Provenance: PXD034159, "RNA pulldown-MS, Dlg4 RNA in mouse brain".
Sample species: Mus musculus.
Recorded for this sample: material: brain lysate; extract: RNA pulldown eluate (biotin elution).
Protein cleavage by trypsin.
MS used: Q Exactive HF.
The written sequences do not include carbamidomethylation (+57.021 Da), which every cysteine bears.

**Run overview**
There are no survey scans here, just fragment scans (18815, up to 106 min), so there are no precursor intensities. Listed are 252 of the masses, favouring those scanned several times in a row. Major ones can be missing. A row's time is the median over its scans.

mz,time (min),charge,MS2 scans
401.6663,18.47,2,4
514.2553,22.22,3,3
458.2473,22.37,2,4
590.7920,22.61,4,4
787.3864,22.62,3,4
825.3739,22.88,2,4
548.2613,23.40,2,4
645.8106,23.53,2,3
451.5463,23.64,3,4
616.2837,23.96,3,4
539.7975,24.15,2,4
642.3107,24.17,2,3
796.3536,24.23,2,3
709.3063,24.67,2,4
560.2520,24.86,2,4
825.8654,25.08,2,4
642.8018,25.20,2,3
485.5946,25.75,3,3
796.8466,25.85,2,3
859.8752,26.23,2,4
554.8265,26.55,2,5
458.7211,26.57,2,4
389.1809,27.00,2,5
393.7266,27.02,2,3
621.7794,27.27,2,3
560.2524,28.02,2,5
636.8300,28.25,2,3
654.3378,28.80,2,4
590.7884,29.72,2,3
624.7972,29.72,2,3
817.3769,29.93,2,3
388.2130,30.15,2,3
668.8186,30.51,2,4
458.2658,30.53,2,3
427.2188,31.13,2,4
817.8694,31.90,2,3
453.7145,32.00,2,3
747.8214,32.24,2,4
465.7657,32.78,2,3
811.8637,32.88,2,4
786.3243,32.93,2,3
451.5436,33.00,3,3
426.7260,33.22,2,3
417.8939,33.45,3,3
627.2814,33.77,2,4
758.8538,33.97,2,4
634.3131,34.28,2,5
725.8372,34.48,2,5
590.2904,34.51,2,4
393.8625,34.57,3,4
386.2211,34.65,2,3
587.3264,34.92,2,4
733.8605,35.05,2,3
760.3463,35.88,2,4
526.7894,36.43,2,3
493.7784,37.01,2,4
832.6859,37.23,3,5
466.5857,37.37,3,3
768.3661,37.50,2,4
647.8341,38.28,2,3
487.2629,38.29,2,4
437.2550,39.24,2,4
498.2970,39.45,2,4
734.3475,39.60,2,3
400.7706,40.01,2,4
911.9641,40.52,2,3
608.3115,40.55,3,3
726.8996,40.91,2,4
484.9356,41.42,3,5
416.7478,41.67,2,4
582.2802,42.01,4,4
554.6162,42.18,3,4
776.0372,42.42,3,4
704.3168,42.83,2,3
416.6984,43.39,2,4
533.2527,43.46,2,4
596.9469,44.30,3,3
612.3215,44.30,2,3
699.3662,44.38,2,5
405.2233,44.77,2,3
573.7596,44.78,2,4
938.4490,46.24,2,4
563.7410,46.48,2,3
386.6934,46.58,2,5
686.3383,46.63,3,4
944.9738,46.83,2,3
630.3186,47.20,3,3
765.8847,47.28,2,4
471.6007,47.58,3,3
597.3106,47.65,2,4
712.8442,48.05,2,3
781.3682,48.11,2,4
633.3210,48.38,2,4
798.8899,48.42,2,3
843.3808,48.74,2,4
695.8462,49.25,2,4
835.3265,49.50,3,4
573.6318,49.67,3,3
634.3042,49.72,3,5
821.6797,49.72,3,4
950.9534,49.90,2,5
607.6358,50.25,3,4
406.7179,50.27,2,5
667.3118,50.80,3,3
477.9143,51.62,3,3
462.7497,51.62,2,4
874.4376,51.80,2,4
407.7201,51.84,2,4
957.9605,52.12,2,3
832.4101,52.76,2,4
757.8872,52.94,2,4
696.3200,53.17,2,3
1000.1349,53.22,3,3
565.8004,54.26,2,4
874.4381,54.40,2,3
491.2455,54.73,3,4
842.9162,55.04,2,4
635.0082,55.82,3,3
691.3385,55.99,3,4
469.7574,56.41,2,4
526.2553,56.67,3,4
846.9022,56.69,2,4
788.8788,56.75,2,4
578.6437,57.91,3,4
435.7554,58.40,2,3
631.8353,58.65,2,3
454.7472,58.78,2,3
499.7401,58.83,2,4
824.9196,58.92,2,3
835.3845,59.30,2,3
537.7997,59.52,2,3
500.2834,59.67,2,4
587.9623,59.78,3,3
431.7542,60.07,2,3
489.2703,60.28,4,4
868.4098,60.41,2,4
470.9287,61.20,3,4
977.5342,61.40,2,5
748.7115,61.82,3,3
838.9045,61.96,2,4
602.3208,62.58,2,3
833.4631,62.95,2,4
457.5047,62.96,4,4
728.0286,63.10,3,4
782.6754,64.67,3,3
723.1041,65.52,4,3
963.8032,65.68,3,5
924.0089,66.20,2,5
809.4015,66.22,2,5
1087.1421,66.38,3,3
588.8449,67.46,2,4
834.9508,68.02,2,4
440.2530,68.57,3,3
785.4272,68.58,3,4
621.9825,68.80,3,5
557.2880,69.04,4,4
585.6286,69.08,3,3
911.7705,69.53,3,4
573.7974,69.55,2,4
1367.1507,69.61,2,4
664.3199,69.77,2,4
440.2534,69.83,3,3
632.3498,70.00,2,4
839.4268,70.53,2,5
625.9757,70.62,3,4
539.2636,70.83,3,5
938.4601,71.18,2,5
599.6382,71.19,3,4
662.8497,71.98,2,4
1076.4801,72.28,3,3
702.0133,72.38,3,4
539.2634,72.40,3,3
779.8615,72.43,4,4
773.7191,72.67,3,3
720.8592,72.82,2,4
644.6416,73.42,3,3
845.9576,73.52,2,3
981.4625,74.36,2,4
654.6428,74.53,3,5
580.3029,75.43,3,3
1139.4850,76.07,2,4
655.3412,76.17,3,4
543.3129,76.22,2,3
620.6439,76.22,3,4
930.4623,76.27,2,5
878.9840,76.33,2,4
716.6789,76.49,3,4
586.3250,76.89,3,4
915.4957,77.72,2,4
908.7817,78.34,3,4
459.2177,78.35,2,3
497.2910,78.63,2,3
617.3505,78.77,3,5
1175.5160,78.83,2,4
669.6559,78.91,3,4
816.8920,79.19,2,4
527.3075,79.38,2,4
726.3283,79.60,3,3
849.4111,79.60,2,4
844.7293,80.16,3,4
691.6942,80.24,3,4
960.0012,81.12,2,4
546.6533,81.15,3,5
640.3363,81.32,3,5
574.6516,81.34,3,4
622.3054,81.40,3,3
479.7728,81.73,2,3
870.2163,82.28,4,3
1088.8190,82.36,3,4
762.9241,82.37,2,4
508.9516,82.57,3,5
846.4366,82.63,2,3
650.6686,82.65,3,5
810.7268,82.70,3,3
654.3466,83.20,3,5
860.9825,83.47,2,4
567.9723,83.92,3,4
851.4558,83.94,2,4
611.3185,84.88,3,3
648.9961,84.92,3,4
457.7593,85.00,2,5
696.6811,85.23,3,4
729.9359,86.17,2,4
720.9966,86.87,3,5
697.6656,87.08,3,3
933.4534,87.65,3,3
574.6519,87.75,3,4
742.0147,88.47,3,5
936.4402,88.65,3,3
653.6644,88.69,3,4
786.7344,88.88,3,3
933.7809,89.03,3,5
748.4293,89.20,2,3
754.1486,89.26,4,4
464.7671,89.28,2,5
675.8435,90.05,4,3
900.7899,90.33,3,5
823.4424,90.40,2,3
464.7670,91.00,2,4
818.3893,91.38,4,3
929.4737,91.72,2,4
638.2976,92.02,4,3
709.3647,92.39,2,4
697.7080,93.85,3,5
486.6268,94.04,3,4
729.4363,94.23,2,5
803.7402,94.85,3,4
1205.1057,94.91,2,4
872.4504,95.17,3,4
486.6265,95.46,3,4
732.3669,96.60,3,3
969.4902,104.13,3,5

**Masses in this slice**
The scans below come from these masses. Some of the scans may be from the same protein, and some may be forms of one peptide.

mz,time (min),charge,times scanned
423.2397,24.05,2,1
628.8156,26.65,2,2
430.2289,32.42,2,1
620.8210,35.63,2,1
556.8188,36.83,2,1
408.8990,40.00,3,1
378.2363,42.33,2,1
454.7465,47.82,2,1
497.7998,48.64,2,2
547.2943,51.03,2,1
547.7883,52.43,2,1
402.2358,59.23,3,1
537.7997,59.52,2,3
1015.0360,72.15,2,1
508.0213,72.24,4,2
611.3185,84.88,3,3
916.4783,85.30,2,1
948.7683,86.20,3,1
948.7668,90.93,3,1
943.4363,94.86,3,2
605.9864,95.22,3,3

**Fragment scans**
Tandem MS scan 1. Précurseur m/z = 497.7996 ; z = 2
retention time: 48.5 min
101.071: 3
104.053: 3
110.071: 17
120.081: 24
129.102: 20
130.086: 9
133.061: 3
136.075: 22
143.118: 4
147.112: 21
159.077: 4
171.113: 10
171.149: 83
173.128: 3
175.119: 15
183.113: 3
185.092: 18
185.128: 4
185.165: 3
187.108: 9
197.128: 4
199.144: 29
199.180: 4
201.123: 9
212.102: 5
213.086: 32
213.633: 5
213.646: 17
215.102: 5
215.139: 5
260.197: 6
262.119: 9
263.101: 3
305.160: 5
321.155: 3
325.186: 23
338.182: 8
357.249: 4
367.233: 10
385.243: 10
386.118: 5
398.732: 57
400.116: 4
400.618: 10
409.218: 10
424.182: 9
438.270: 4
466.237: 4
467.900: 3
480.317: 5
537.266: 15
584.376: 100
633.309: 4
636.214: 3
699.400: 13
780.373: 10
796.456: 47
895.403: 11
Fragment ions: 147.112 = y1 +K, 260.197 = y2 +I, 584.376 = y5 +PNI, 699.400 = y6 +D, 796.456 = y7 +P, 398.732 = y7++, 199.144 = b2 +VV, 129.102 = y1-H2O, 130.086 = y1-NH3, 171.149 = a2, 185.092 = PD-CO internal, 197.128 = VP internal, 212.102 = PN internal, 213.086 = PD internal, 325.186 = PNI internal, 424.182 = PDPN internal, 438.270 = PNII internal, 537.266 = PDPNI internal
Best match: VVPDPNIIK (confidence 0.99)
Source protein: ATP-dependent RNA helicase DDX19A (Ddx19a, Q61655)

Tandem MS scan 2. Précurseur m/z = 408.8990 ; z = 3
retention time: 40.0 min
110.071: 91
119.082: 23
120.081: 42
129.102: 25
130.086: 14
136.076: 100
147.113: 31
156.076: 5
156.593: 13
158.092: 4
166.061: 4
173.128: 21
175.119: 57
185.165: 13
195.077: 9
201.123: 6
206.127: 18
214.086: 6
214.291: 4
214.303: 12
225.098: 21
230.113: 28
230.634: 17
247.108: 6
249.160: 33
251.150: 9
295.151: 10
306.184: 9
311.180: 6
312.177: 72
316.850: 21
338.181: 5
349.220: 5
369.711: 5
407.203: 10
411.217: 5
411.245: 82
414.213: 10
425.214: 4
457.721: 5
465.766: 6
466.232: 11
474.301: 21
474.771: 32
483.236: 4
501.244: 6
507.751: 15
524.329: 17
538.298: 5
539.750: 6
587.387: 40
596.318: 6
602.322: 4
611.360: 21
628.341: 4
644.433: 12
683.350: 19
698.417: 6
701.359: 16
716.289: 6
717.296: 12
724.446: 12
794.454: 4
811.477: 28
Fragment ions: 175.119 = y1 +R, 312.177 = y2 +H, 156.593 = y2++, 411.245 = y3 +V, 206.127 = y3++, 524.329 = y4 +I, 611.360 = y5 +S, 306.184 = y5++, 724.446 = y6 +L, 811.477 = y7 +S, 474.771 = y8++ +H, 316.850 = y8+++, 414.213 = b3 +YLH, 501.244 = b4 +S, 701.359 = b6 +LS, 158.092 = y1-NH3, 295.151 = y2-NH3, 794.454 = y7-NH3, 465.766 = y8-H2O++, 483.236 = b4-H2O, 596.318 = b5-H2O, 683.350 = b6-H2O, 249.160 = a2, 173.128 = SL-CO internal, 201.123 = SL internal, 225.098 = HS internal, 251.150 = LH internal, 338.181 = LHS internal, 425.214 = HSLS internal, 110.071 = immonium H, 136.076 = immonium Y
Best match: YLHSLSIVHR (confidence 0.99)
Source protein: Serine/threonine-protein kinase DCLK2 (Dclk2, Q6PGN3)

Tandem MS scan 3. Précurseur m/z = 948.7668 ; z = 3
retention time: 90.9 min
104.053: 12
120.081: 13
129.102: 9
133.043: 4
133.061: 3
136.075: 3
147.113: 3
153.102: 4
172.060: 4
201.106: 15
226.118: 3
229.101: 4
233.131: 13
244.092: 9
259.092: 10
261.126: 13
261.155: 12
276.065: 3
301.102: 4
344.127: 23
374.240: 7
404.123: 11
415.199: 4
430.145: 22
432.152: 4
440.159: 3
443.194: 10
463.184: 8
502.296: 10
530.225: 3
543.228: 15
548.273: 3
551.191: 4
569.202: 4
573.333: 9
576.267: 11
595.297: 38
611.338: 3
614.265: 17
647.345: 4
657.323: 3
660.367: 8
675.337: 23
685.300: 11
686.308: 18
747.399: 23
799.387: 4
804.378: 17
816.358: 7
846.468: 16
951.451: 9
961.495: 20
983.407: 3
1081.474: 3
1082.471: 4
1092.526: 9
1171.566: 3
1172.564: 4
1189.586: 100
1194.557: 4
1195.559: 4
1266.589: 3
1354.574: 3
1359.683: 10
Fragment ions: 147.113 = y1 +K, 261.155 = y2 +N, 374.240 = y3 +L, 502.296 = y5 +GA, 573.333 = y6 +A, 660.367 = y7 +S, 747.399 = y8 +S, 846.468 = y9 +V, 961.495 = y10 +D, 1092.526 = y11 +M, 1189.586 = y12 +P, 595.297 = y12++, 1359.683 = y14 +GL, 261.126 = b2 +M(ox)L, 463.184 = b4 +SD, 576.267 = b5 +L, 675.337 = b6 +V, 804.378 = b7 +E, 951.451 = b8 +F, 1354.574 = b11 +CDQ, 129.102 = y1-H2O, 1171.566 = y12-H2O, 1172.564 = y12-NH3, 611.338 = b6-CH4SO, 657.323 = b6-H2O, 233.131 = a2, 548.273 = a5, 647.345 = a6, 201.106 = PM-CO internal, 229.101 = PM internal, 244.092 = DQ internal, 276.065 = CD internal, 344.127 = PMD internal, 404.123 = CDQ internal, 432.152 = DQMG internal, 443.194 = PMDV internal, 530.225 = PMDVS internal, 551.191 = FCDQ internal, 104.053 = immonium M, 120.081 = immonium F, 133.043 = immonium C(cam)
Best match: M(ox)LSDLVEFCDQMGLPMDVSSAGALNK (confidence 0.99)
Source protein: DIS3-like exonuclease 2 (Dis3l2, Q8CI75)

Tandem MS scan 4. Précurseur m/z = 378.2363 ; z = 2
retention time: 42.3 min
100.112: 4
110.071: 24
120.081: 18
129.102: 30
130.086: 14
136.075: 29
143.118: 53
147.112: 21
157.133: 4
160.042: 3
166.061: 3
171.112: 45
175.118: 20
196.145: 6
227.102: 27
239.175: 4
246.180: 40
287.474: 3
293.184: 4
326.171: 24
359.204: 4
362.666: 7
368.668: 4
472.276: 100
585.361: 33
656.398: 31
Fragment ions: 147.112 = y1 +K, 246.180 = y2 +V, 472.276 = y4 +PE, 585.361 = y5 +I, 293.184 = y5++, 656.398 = y6 +A, 171.112 = b2 +VA, 129.102 = y1-H2O, 130.086 = y1-NH3, 143.118 = a2, 227.102 = PE internal, 326.171 = PEV internal
Best match: VAIPEVK (confidence 0.99)
Source protein: Serine/threonine-protein kinase WNK1 (Wnk1, P83741)

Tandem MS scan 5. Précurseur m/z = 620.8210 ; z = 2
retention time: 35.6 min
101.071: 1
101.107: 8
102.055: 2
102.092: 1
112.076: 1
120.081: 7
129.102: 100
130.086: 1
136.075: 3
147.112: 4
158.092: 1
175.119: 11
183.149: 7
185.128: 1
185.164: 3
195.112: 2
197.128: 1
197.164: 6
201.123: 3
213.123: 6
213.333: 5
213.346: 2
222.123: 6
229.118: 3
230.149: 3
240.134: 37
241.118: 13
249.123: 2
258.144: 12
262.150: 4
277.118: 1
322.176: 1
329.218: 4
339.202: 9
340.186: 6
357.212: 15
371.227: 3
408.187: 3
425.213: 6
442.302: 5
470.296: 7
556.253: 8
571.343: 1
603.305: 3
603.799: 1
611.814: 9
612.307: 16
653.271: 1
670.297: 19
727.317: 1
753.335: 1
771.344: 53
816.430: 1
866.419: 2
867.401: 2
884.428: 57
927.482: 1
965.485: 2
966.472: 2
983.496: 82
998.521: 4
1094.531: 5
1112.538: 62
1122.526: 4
Fragment ions: 175.119 = y1 +R, 262.150 = y2 +S, 425.213 = y3 +Y, 556.253 = y4 +M, 670.297 = y5 +N, 771.344 = y6 +T, 884.428 = y7 +L, 983.496 = y8 +V, 1112.538 = y9 +E, 258.144 = b2 +KE, 357.212 = b3 +V, 470.296 = b4 +L, 571.343 = b5 +T, 816.430 = b7 +NM, 158.092 = y1-NH3, 408.187 = y3-NH3, 653.271 = y5-NH3, 753.335 = y6-H2O, 866.419 = y7-H2O, 867.401 = y7-NH3, 965.485 = y8-H2O, 966.472 = y8-NH3, 1094.531 = y9-H2O, 240.134 = b2-H2O, 241.118 = b2-NH3, 339.202 = b3-H2O, 340.186 = b3-NH3, 101.107 = a1, 230.149 = a2, 329.218 = a3, 442.302 = a4, 611.814 = precursor-H2O++, 612.307 = precursor-NH3++, 201.123 = EV-CO internal, 229.118 = EV internal, 102.055 = immonium E, 136.075 = immonium Y
Best match: KEVLTNMYSR (confidence 0.99)
Source protein: DIS3-like exonuclease 2 (Dis3l2, Q8CI75)

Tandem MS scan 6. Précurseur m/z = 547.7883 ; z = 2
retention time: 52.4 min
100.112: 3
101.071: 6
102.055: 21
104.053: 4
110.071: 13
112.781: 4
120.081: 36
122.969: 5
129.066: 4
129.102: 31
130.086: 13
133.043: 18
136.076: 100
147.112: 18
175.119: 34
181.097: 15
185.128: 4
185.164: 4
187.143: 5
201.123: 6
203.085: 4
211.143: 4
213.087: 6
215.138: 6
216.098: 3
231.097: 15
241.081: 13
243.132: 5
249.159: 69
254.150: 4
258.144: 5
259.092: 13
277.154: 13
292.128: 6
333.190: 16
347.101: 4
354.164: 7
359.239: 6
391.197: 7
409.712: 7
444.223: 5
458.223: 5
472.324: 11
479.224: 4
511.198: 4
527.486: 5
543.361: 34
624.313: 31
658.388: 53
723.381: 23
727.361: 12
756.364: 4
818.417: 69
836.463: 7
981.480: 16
Fragment ions: 175.119 = y1 +R, 359.239 = y3 +AL, 472.324 = y4 +L, 543.361 = y5 +A, 658.388 = y6 +N(deam), 818.417 = y7 +C, 409.712 = y7++, 981.480 = y8 +Y, 277.154 = b2 +IY, 249.159 = a2, 185.128 = AL internal, 347.101 = CN(deam)A internal, 133.043 = immonium C(cam), 136.076 = immonium Y
Best match: IYCN(deam)ALALR (confidence 0.99)
Source protein: DIS3-like exonuclease 2 (Dis3l2, Q8CI75)

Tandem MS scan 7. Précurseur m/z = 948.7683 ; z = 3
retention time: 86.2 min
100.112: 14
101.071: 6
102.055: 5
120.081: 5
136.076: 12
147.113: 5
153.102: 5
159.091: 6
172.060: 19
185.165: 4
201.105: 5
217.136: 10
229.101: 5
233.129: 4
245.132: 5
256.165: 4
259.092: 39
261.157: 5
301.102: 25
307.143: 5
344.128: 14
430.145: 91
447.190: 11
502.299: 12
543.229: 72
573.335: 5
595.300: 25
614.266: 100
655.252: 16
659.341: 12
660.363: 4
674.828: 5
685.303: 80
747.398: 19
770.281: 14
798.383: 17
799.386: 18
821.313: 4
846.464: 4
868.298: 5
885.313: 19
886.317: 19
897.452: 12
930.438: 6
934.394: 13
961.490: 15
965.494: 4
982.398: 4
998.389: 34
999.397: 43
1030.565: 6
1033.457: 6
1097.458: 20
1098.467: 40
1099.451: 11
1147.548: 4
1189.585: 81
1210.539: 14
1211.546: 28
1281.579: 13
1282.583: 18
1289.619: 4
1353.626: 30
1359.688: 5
The same precursor as scan 3, but 5 min earlier. A modification may sit on another residue here, which would move the fragments between the two sites. The peaks in common include scan 3's y6, y7, y8, y9, y10, y12, y12++ and y14.
Fragment ions: 147.113 = y1 +K, 261.157 = y2 +N, 502.299 = y5 +GAL, 573.335 = y6 +A, 660.363 = y7 +S, 747.398 = y8 +S, 846.464 = y9 +V, 961.490 = y10 +D, 1189.585 = y12 +PM, 595.300 = y12++, 1359.688 = y14 +GL, 245.132 = b2 +ML, 447.190 = b4 +SD, 659.341 = b6 +LV, 217.136 = a2, 101.071 = immonium Q, 102.055 = immonium E, 120.081 = immonium F
Best match: MLSDLVEFCDQM(ox)GLPMDVSSAGALNK (confidence 0.99)
Source protein: DIS3-like exonuclease 2 (Dis3l2, Q8CI75)

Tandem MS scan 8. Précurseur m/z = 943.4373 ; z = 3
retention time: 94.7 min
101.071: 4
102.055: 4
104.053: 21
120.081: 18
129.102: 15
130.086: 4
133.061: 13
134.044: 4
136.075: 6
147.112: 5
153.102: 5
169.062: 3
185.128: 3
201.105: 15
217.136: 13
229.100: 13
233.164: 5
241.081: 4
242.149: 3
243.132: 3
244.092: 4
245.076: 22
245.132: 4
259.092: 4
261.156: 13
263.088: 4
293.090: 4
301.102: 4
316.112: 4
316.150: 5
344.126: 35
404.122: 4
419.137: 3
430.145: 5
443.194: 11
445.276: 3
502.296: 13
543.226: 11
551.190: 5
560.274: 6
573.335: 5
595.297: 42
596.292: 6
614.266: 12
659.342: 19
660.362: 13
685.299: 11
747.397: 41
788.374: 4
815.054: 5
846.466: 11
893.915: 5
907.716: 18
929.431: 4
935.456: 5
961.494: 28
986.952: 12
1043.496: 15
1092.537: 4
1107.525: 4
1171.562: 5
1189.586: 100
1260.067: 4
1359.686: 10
Relative to scan 3, the neutral mass is about 15.99 Da lighter. The peaks in common include that scan's y7, y8, y9, y10, y11, y12, y12++ and y14. Moved by the same mass: that scan's b2 to 245.132, b5 to 560.274, b6 to 659.342, b8 to 935.456.
Fragment ions: 147.112 = y1 +K, 261.156 = y2 +N, 445.276 = y4 +AL, 502.296 = y5 +G, 573.335 = y6 +A, 660.362 = y7 +S, 747.397 = y8 +S, 846.466 = y9 +V, 961.494 = y10 +D, 1092.537 = y11 +M, 1189.586 = y12 +P, 595.297 = y12++, 1359.686 = y14 +GL, 245.132 = b2 +ML, 560.274 = b5 +SDL, 659.342 = b6 +V, 935.456 = b8 +EF, 129.102 = y1-H2O, 130.086 = y1-NH3, 217.136 = a2, 185.128 = AL internal, 201.105 = PM-CO internal, 229.100 = PM internal, 242.149 = GAL internal, 244.092 = DQ internal, 316.150 = LSD internal, 344.126 = PMD internal, 404.122 = CDQ internal, 443.194 = PMDV internal, 551.190 = FCDQ internal, 101.071 = immonium Q, 102.055 = immonium E, 104.053 = immonium M, 120.081 = immonium F
Best match: MLSDLVEFCDQMGLPMDVSSAGALNK (confidence 0.99)
Source protein: DIS3-like exonuclease 2 (Dis3l2, Q8CI75)

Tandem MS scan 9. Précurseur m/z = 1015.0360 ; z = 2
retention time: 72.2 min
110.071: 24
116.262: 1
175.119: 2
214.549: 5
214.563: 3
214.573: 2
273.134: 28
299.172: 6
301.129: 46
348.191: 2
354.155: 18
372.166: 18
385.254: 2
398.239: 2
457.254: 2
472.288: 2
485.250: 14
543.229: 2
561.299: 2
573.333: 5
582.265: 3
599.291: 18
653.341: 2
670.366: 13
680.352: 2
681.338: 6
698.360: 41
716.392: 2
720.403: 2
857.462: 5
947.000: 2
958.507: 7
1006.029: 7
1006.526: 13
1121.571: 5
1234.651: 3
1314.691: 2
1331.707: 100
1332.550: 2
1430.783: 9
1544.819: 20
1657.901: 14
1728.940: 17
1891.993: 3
Fragment ions: 175.119 = y1 +R, 385.254 = y3 +PI, 472.288 = y4 +S, 573.333 = y5 +T, 720.403 = y6 +F, 857.462 = y7 +H, 958.507 = y8 +T, 1121.571 = y9 +Y, 1234.651 = y10 +L, 1331.707 = y11 +P, 1430.783 = y12 +V, 1544.819 = y13 +N, 1657.901 = y14 +L, 1728.940 = y15 +A, 1891.993 = y16 +Y, 301.129 = b2 +HY, 372.166 = b3 +A, 485.250 = b4 +L, 599.291 = b5 +N, 698.360 = b6 +V, 1314.691 = y11-NH3, 354.155 = b3-H2O, 582.265 = b5-NH3, 680.352 = b6-H2O, 681.338 = b6-NH3, 273.134 = a2, 457.254 = a4, 670.366 = a6, 1006.029 = precursor-H2O++, 1006.526 = precursor-NH3++, 299.172 = ALN internal, 348.191 = YAL internal, 398.239 = ALNV internal, 110.071 = immonium H
Best match: HYALNVPLYTHFTSPIR (confidence 0.99)
Source protein: DIS3-like exonuclease 2 (Dis3l2, Q8CI75)

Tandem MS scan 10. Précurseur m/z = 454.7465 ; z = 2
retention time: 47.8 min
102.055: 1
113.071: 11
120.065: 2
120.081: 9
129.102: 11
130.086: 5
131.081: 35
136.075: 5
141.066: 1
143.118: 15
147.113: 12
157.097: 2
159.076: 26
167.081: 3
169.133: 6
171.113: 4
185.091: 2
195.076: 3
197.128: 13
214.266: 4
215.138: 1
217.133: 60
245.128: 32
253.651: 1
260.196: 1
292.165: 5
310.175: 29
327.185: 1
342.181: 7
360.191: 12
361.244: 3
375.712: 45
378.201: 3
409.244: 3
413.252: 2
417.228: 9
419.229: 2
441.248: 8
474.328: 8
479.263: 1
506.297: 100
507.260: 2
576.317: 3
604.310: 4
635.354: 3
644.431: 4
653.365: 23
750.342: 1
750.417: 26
Fragment ions: 147.113 = y1 +K, 310.175 = y2 +Y, 409.244 = y3 +V, 506.297 = y4 +P, 253.651 = y4++, 653.365 = y5 +F, 327.185 = y5++, 750.417 = y6 +P, 375.712 = y6++, 419.229 = y7++ +S, 159.076 = b2 +AS, 129.102 = y1-H2O, 130.086 = y1-NH3, 292.165 = y2-H2O, 141.066 = b2-H2O, 131.081 = a2, 157.097 = SP-CO internal, 167.081 = SP-H2O internal, 169.133 = PV-CO internal, 185.091 = SP internal, 197.128 = PV internal, 217.133 = PF-CO internal, 245.128 = PF internal, 342.181 = PFP internal, 360.191 = PVY internal, 441.248 = PFPV internal, 507.260 = FPVY internal, 604.310 = PFPVY internal, 120.081 = immonium F, 136.075 = immonium Y
Best match: ASPFPVYK (confidence 0.99)
Source protein: Contactin-1 (Cntn1, P12960)

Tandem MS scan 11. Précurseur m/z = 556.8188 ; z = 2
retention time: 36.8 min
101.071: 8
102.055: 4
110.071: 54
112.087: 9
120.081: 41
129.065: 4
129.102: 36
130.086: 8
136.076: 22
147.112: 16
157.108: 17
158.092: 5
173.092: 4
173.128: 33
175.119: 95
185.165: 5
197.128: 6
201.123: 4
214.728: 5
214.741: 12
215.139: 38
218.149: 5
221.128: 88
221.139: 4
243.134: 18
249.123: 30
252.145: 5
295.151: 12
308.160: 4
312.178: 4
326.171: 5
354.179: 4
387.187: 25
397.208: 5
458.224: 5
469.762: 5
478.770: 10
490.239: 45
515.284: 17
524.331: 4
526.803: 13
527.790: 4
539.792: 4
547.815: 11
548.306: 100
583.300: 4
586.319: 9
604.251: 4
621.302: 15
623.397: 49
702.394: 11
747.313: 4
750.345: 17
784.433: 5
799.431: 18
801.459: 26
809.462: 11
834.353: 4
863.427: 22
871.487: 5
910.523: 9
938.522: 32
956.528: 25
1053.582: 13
Fragment ions: 175.119 = y1 +R, 312.178 = y2 +H, 524.331 = y4 +IV, 623.397 = y5 +V, 809.462 = y7 +AD, 956.528 = y8 +F, 478.770 = y8++, 490.239 = b4, 702.394 = b6 +VI, 801.459 = b7 +V, 938.522 = b8 +H, 469.762 = b8++, 157.108 = y1-H2O, 158.092 = y1-NH3, 295.151 = y2-NH3, 784.433 = b7-NH3, 910.523 = a8, 547.815 = precursor-H2O++, 548.306 = precursor-NH3++, 110.071 = immonium H, 112.087 = immonium R-NH3, 120.081 = immonium F
Best match: RFADVIVHR (confidence 0.99)
Source protein: DIS3-like exonuclease 2 (Dis3l2, Q8CI75)

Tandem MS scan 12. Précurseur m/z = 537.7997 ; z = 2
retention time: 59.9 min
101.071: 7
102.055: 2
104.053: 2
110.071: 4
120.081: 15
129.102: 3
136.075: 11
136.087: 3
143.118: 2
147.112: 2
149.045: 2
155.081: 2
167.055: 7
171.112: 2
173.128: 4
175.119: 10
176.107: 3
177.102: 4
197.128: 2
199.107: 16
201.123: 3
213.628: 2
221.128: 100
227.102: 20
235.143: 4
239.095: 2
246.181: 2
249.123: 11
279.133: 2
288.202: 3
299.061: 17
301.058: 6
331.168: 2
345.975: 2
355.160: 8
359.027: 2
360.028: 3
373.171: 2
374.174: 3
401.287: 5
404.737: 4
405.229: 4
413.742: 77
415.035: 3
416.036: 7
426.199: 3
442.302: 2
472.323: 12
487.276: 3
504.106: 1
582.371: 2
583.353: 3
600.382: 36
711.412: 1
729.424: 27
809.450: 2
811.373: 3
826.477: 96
Fragment ions: 175.119 = y1 +R, 288.202 = y2 +L, 401.287 = y3 +L, 472.323 = y4 +A, 600.382 = y5 +Q, 729.424 = y6 +E, 826.477 = y7 +P, 413.742 = y7++, 487.276 = y8++ +F, 249.123 = b2 +TF, 583.353 = y5-NH3, 711.412 = y6-H2O, 809.450 = y7-NH3, 404.737 = y7-H2O++, 405.229 = y7-NH3++, 221.128 = a2, 199.107 = PE-CO internal, 227.102 = PE internal, 355.160 = PEQ internal, 426.199 = PEQA internal, 101.071 = immonium Q, 102.055 = immonium E, 120.081 = immonium F
Best match: TFPEQALLR (confidence 0.99)
Source protein: DIS3-like exonuclease 2 (Dis3l2, Q8CI75)

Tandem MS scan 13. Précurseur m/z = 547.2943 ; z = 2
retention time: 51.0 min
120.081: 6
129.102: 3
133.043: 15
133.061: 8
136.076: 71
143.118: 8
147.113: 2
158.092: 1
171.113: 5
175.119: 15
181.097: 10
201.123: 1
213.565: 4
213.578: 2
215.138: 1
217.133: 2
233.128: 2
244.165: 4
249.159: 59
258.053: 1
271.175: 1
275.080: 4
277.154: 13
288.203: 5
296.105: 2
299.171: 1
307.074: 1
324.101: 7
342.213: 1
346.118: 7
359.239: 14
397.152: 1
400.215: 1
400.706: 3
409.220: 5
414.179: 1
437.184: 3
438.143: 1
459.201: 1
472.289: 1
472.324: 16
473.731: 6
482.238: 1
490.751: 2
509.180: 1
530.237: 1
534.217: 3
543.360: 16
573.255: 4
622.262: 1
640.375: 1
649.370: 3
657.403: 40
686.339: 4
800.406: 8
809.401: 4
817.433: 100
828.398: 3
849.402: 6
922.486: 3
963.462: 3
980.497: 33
Relative to scan 6, the neutral mass is about 0.99 Da lighter. The peaks in common include that scan's b2, y1, y3, y4 and y5. Moved by the same mass, divided by the ion's charge: that scan's y6 to 657.403, y7 to 817.433, y7++ to 409.220, y8 to 980.497.
Fragment ions: 175.119 = y1 +R, 288.203 = y2 +L, 359.239 = y3 +A, 472.324 = y4 +L, 543.360 = y5 +A, 657.403 = y6 +N, 817.433 = y7 +C, 409.220 = y7++, 980.497 = y8 +Y, 490.751 = y8++, 277.154 = b2 +IY, 437.184 = b3 +C, 622.262 = b5 +NA, 158.092 = y1-NH3, 271.175 = y2-NH3, 342.213 = y3-NH3, 640.375 = y6-NH3, 800.406 = y7-NH3, 400.706 = y7-NH3++, 963.462 = y8-NH3, 482.238 = y8-NH3++, 249.159 = a2, 275.080 = CN internal, 296.105 = YC-CO internal, 299.171 = NAL internal, 324.101 = YC internal, 346.118 = CNA internal, 438.143 = YCN internal, 459.201 = CNAL internal, 509.180 = YCNA internal, 133.043 = immonium C(cam), 136.076 = immonium Y
Best match: IYCNALALR (confidence 0.99)
Source protein: DIS3-like exonuclease 2 (Dis3l2, Q8CI75)

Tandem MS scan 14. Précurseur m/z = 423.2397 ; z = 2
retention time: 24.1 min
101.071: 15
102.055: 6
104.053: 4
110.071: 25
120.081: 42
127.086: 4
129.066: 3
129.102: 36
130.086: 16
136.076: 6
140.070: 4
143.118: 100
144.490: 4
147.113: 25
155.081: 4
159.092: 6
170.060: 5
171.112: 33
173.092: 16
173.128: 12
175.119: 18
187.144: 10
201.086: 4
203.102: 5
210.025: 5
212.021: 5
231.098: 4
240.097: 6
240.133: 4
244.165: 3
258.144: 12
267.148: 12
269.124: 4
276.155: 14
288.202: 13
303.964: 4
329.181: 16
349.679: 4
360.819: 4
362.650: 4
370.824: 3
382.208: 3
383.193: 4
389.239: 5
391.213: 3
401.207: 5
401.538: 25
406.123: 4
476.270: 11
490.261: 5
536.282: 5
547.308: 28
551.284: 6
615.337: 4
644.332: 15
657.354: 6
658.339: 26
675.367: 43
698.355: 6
Fragment ions: 147.113 = y1 +K, 276.155 = y2 +E, 389.239 = y3 +I, 476.270 = y4 +S, 547.308 = y5 +A, 675.367 = y6 +Q, 171.112 = b2 +AV, 129.102 = y1-H2O, 130.086 = y1-NH3, 258.144 = y2-H2O, 657.354 = y6-H2O, 658.339 = y6-NH3, 329.181 = y6-H2O++, 143.118 = a2, 101.071 = immonium Q, 102.055 = immonium E
Best match: AVQASIEK (confidence 0.99)
Source protein: Probable thioesterase PNKD (Pnkd, Q69ZP3)

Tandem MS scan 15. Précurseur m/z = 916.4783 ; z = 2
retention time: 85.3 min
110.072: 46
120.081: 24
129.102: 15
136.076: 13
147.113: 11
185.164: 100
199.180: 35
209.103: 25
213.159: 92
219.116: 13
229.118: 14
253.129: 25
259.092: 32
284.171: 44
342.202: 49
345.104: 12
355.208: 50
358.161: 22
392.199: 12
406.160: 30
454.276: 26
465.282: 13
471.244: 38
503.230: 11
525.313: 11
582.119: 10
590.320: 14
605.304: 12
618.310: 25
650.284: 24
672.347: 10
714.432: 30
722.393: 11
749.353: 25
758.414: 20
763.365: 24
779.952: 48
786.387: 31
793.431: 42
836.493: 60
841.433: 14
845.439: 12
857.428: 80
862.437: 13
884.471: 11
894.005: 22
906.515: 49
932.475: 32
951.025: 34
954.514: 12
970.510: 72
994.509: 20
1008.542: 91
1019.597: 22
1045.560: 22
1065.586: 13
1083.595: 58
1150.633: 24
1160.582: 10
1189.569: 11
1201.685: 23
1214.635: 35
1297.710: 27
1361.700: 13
Fragment ions: 147.113 = y1 +K, 284.171 = y2 +H, 355.208 = y3 +A, 454.276 = y4 +V, 525.313 = y5 +A, 672.347 = y6 +M(ox), 786.387 = y7 +N, 857.428 = y8 +A, 970.510 = y9 +L, 1083.595 = y10 +L, 1214.635 = y11 +M, 1361.700 = y12 +F, 213.159 = b2 +LV, 342.202 = b3 +E, 471.244 = b4 +E, 618.310 = b5 +F, 749.353 = b6 +M, 862.437 = b7 +L, 129.102 = y1-H2O, 722.393 = y7-CH4SO, 793.431 = y8-CH4SO, 906.515 = y9-CH4SO, 1019.597 = y10-CH4SO, 1150.633 = y11-CH4SO, 1297.710 = y12-CH4SO, 185.164 = a2, 590.320 = a5, 884.471 = precursor-CH4SO++, 209.103 = AH internal, 229.118 = VE internal, 259.092 = EE internal, 358.161 = VEE internal, 392.199 = FML internal, 406.160 = EEF internal, 110.072 = immonium H, 120.081 = immonium F
Best match: LVEEFMLLANM(ox)AVAHK (confidence 0.99)
Source protein: DIS3-like exonuclease 2 (Dis3l2, Q8CI75)

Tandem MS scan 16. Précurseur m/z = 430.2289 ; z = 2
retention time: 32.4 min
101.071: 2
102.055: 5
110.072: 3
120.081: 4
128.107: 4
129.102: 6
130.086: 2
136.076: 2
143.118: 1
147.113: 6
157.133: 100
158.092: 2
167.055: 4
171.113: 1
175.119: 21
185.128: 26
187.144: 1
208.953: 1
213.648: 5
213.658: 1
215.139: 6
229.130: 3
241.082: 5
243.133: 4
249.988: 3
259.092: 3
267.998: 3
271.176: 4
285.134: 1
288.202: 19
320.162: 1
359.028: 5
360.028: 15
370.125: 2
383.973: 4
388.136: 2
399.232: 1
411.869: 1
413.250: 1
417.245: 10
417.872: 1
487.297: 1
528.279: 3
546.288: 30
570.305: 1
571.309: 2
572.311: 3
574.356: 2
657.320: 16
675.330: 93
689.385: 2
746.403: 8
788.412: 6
Fragment ions: 175.119 = y1 +R, 288.202 = y2 +I, 417.245 = y3 +E, 546.288 = y4 +E, 675.330 = y5 +E, 788.412 = y6 +L, 185.128 = b2 +AL, 158.092 = y1-NH3, 271.176 = y2-NH3, 399.232 = y3-H2O, 528.279 = y4-H2O, 657.320 = y5-H2O, 157.133 = a2, 215.139 = LE-CO internal, 241.082 = EE-H2O internal, 243.133 = LE internal, 259.092 = EE internal, 370.125 = EEE-H2O internal, 388.136 = EEE internal, 102.055 = immonium E
Best match: ALEEEIR (confidence 0.99)
Source protein: Spectrin beta chain (Sptbn2, Q68FG2)

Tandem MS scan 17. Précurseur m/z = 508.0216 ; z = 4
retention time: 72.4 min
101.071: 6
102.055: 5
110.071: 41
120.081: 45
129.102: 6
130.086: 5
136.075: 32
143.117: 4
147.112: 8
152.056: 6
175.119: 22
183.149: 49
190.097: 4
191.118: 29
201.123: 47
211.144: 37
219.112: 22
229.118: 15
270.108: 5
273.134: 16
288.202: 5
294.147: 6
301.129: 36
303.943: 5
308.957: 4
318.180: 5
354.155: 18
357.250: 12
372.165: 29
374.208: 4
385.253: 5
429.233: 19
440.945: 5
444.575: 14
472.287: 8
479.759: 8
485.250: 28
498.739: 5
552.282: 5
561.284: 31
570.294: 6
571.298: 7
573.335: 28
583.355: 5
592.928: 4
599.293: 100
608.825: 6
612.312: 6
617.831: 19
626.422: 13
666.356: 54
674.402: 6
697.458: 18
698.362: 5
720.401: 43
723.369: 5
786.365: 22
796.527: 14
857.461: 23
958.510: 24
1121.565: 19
Same neutral mass as scan 9, at another charge and at about the same time. Recurring here: that scan's y1, y3, y4, y5, y6, y7, y8 and y9.
Fragment ions: 175.119 = y1 +R, 288.202 = y2 +I, 385.253 = y3 +P, 472.287 = y4 +S, 573.335 = y5 +T, 720.401 = y6 +F, 857.461 = y7 +H, 429.233 = y7++, 958.510 = y8 +T, 479.759 = y8++, 1121.565 = y9 +Y, 561.284 = y9++, 617.831 = y10++ +L, 666.356 = y11++ +P, 444.575 = y11+++, 301.129 = b2 +HY, 372.165 = b3 +A, 485.250 = b4 +L, 599.293 = b5 +N, 698.362 = b6 +V, 552.282 = y9-H2O++, 608.825 = y10-H2O++, 354.155 = b3-H2O, 273.134 = a2, 571.298 = a5, 183.149 = PL-CO internal, 211.144 = PL internal, 374.208 = PLY internal, 612.312 = PLYTH internal, 110.071 = immonium H, 120.081 = immonium F, 136.075 = immonium Y
Best match: HYALNVPLYTHFTSPIR (confidence 0.99)
Source protein: DIS3-like exonuclease 2 (Dis3l2, Q8CI75)
Probably mixed in: AFVAGVLPLK/2 at m/z 507.82, with 147.112 = y1, 219.112 = b2, 318.180 = b3, 357.250 = y3, 626.422 = y6, 697.458 = y7, 796.527 = y8

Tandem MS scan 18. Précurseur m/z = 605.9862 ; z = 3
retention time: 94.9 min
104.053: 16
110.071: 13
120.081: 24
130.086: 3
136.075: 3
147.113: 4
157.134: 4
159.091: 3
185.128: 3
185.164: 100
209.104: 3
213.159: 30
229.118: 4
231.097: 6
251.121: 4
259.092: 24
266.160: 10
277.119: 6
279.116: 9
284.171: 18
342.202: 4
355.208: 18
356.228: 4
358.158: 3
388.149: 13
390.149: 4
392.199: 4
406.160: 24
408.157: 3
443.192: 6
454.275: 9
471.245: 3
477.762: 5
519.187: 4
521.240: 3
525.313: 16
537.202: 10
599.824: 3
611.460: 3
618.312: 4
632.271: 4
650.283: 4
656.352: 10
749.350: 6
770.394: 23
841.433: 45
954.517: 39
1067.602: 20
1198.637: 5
Relative to scan 15, the neutral mass is about 16.01 Da lighter. Recurring here: scan 15's b4, b5, b6, y1, y2, y3, y4 and y5. Shifted by that mass: scan 15's y6 to 656.352, y7 to 770.394, y8 to 841.433, y9 to 954.517, y10 to 1067.602.
Fragment ions: 147.113 = y1 +K, 284.171 = y2 +H, 355.208 = y3 +A, 454.275 = y4 +V, 525.313 = y5 +A, 656.352 = y6 +M, 770.394 = y7 +N, 841.433 = y8 +A, 954.517 = y9 +L, 477.762 = y9++, 1067.602 = y10 +L, 1198.637 = y11 +M, 599.824 = y11++, 213.159 = b2 +LV, 342.202 = b3 +E, 471.245 = b4 +E, 618.312 = b5 +F, 749.350 = b6 +M, 130.086 = y1-NH3, 266.160 = y2-H2O, 185.164 = a2, 157.134 = LA-CO internal, 185.128 = LA internal, 209.104 = AH internal, 229.118 = VE internal, 231.097 = EE-CO internal, 251.121 = FM-CO internal, 259.092 = EE internal, 277.119 = EF internal, 279.116 = FM internal, 358.158 = VEE internal, 388.149 = EEF-H2O internal, 390.149 = EFM-H2O internal, 392.199 = FML internal, 406.160 = EEF internal, 408.157 = EFM internal, 521.240 = EFML internal, 537.202 = EEFM internal, 104.053 = immonium M, 110.071 = immonium H, 120.081 = immonium F
Best match: LVEEFMLLANMAVAHK (confidence 0.99)
Source protein: DIS3-like exonuclease 2 (Dis3l2, Q8CI75)

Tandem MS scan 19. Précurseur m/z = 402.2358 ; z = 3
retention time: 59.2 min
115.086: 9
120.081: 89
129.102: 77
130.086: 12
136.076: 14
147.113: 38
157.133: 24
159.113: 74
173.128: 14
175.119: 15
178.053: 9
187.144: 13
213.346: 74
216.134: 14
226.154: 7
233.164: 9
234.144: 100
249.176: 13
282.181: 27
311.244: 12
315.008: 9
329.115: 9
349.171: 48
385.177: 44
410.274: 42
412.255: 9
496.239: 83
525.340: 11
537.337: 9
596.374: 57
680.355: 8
Fragment ions: 147.113 = y1 +K, 234.144 = y2 +S, 349.171 = y3 +D, 496.239 = y4 +F, 680.355 = y6 +AL, 412.255 = b4, 525.340 = b5 +L, 596.374 = b6 +A, 129.102 = y1-H2O, 130.086 = y1-NH3, 216.134 = y2-H2O, 159.113 = a2, 226.154 = KP internal, 282.181 = PLA internal, 410.274 = KPLA internal, 120.081 = immonium F
Best match: SVKPLALFDSK (confidence 0.99)
Source protein: Rab3 GTPase-activating protein non-catalytic subunit (Rab3gap2, Q8BMG7)

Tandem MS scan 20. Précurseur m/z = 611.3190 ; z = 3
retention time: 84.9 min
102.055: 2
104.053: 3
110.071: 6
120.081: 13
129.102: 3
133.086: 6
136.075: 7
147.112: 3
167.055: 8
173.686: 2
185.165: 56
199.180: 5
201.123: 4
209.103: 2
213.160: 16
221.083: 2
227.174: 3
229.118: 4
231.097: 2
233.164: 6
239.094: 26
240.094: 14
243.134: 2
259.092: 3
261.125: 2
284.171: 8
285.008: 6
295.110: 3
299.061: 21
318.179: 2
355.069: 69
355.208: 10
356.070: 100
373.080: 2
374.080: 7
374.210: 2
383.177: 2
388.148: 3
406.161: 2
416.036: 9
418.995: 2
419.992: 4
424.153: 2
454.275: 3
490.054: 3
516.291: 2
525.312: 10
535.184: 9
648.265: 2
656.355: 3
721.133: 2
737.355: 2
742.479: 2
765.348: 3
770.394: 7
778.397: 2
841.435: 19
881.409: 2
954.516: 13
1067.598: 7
The same neutral mass as scan 15, at another charge and at about the same time. A modification may sit on another residue here, which would move the fragments between the two sites. Recurring here: that scan's b2, y1, y2, y3, y4 and y5.
Fragment ions: 147.112 = y1 +K, 284.171 = y2 +H, 355.208 = y3 +A, 454.275 = y4 +V, 525.312 = y5 +A, 656.355 = y6 +M, 770.394 = y7 +N, 841.435 = y8 +A, 954.516 = y9 +L, 1067.598 = y10 +L, 213.160 = b2 +LV, 765.348 = b6, 129.102 = y1-H2O, 185.165 = a2, 737.355 = a6, 374.210 = M(ox)LL internal, 388.148 = EEF-H2O internal, 406.161 = EEF internal, 424.153 = EFM(ox) internal, 102.055 = immonium E, 104.053 = immonium M, 110.071 = immonium H, 120.081 = immonium F
Best match: LVEEFM(ox)LLANMAVAHK (confidence 0.99)
Source protein: DIS3-like exonuclease 2 (Dis3l2, Q8CI75)

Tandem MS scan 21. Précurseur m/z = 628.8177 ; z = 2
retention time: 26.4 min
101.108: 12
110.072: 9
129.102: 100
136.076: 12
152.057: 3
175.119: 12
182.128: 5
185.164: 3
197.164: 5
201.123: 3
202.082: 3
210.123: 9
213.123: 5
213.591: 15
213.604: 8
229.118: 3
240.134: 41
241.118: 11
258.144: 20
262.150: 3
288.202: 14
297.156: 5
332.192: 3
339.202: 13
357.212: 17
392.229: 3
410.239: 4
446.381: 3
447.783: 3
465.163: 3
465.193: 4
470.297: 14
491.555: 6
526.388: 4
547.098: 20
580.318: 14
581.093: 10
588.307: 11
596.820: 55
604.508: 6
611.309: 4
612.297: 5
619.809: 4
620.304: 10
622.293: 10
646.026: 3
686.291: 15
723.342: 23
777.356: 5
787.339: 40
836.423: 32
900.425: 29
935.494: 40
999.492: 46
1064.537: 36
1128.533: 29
Against scan 5, the neutral mass is about 15.99 Da heavier. The peaks in common include that scan's b2, b3, b4, y1 and y2. Moved by the same mass: that scan's y5 to 686.291, y6 to 787.339, y7 to 900.425, y8 to 999.492, y9 to 1128.533.
Fragment ions: 175.119 = y1 +R, 262.150 = y2 +S, 686.291 = y5 +NM(ox)Y, 787.339 = y6 +T, 900.425 = y7 +L, 999.492 = y8 +V, 1128.533 = y9 +E, 258.144 = b2 +KE, 357.212 = b3 +V, 470.297 = b4 +L, 622.293 = y5-CH4SO, 723.342 = y6-CH4SO, 836.423 = y7-CH4SO, 935.494 = y8-CH4SO, 1064.537 = y9-CH4SO, 240.134 = b2-H2O, 241.118 = b2-NH3, 339.202 = b3-H2O, 101.108 = a1, 596.820 = precursor-CH4SO++, 619.809 = precursor-H2O++, 620.304 = precursor-NH3++, 136.076 = immonium Y
Best match: KEVLTNM(ox)YSR (confidence 0.99)
Source protein: DIS3-like exonuclease 2 (Dis3l2, Q8CI75)

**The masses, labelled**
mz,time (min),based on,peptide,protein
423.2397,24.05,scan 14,AVQASIEK,Pnkd
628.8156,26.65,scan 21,KEVLTNM(ox)YSR,Dis3l2
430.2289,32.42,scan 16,ALEEEIR,Sptbn2
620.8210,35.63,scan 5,KEVLTNMYSR,Dis3l2
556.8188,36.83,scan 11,RFADVIVHR,Dis3l2
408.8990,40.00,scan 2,YLHSLSIVHR,Dclk2
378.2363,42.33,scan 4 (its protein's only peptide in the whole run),VAIPEVK,Wnk1 (rests on one peptide)
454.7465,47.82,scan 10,ASPFPVYK,Cntn1
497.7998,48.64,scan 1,VVPDPNIIK,Ddx19a
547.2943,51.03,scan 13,IYCNALALR,Dis3l2
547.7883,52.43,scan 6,IYCN(deam)ALALR,Dis3l2
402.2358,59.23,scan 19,SVKPLALFDSK,Rab3gap2
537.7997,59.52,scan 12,TFPEQALLR,Dis3l2
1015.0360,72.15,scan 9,HYALNVPLYTHFTSPIR,Dis3l2
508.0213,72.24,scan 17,HYALNVPLYTHFTSPIR,Dis3l2
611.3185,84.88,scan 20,LVEEFM(ox)LLANMAVAHK,Dis3l2
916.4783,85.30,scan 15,LVEEFMLLANM(ox)AVAHK,Dis3l2
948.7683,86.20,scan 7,MLSDLVEFCDQM(ox)GLPMDVSSAGALNK,Dis3l2
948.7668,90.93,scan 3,M(ox)LSDLVEFCDQMGLPMDVSSAGALNK,Dis3l2
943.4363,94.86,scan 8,MLSDLVEFCDQMGLPMDVSSAGALNK,Dis3l2
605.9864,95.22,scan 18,LVEEFMLLANMAVAHK,Dis3l2

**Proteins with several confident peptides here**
- Scans 3, 5, 6, 7, 8, 9, 11, 12, 13, 15, 17, 18, 20 and 21: 7 peptides of DIS3-like exonuclease 2 (Dis3l2, Q8CI75). These scans cover residues 579-594, 598-606, 615-640, 656-665, 686-711 and 793-801 of its 870 residues.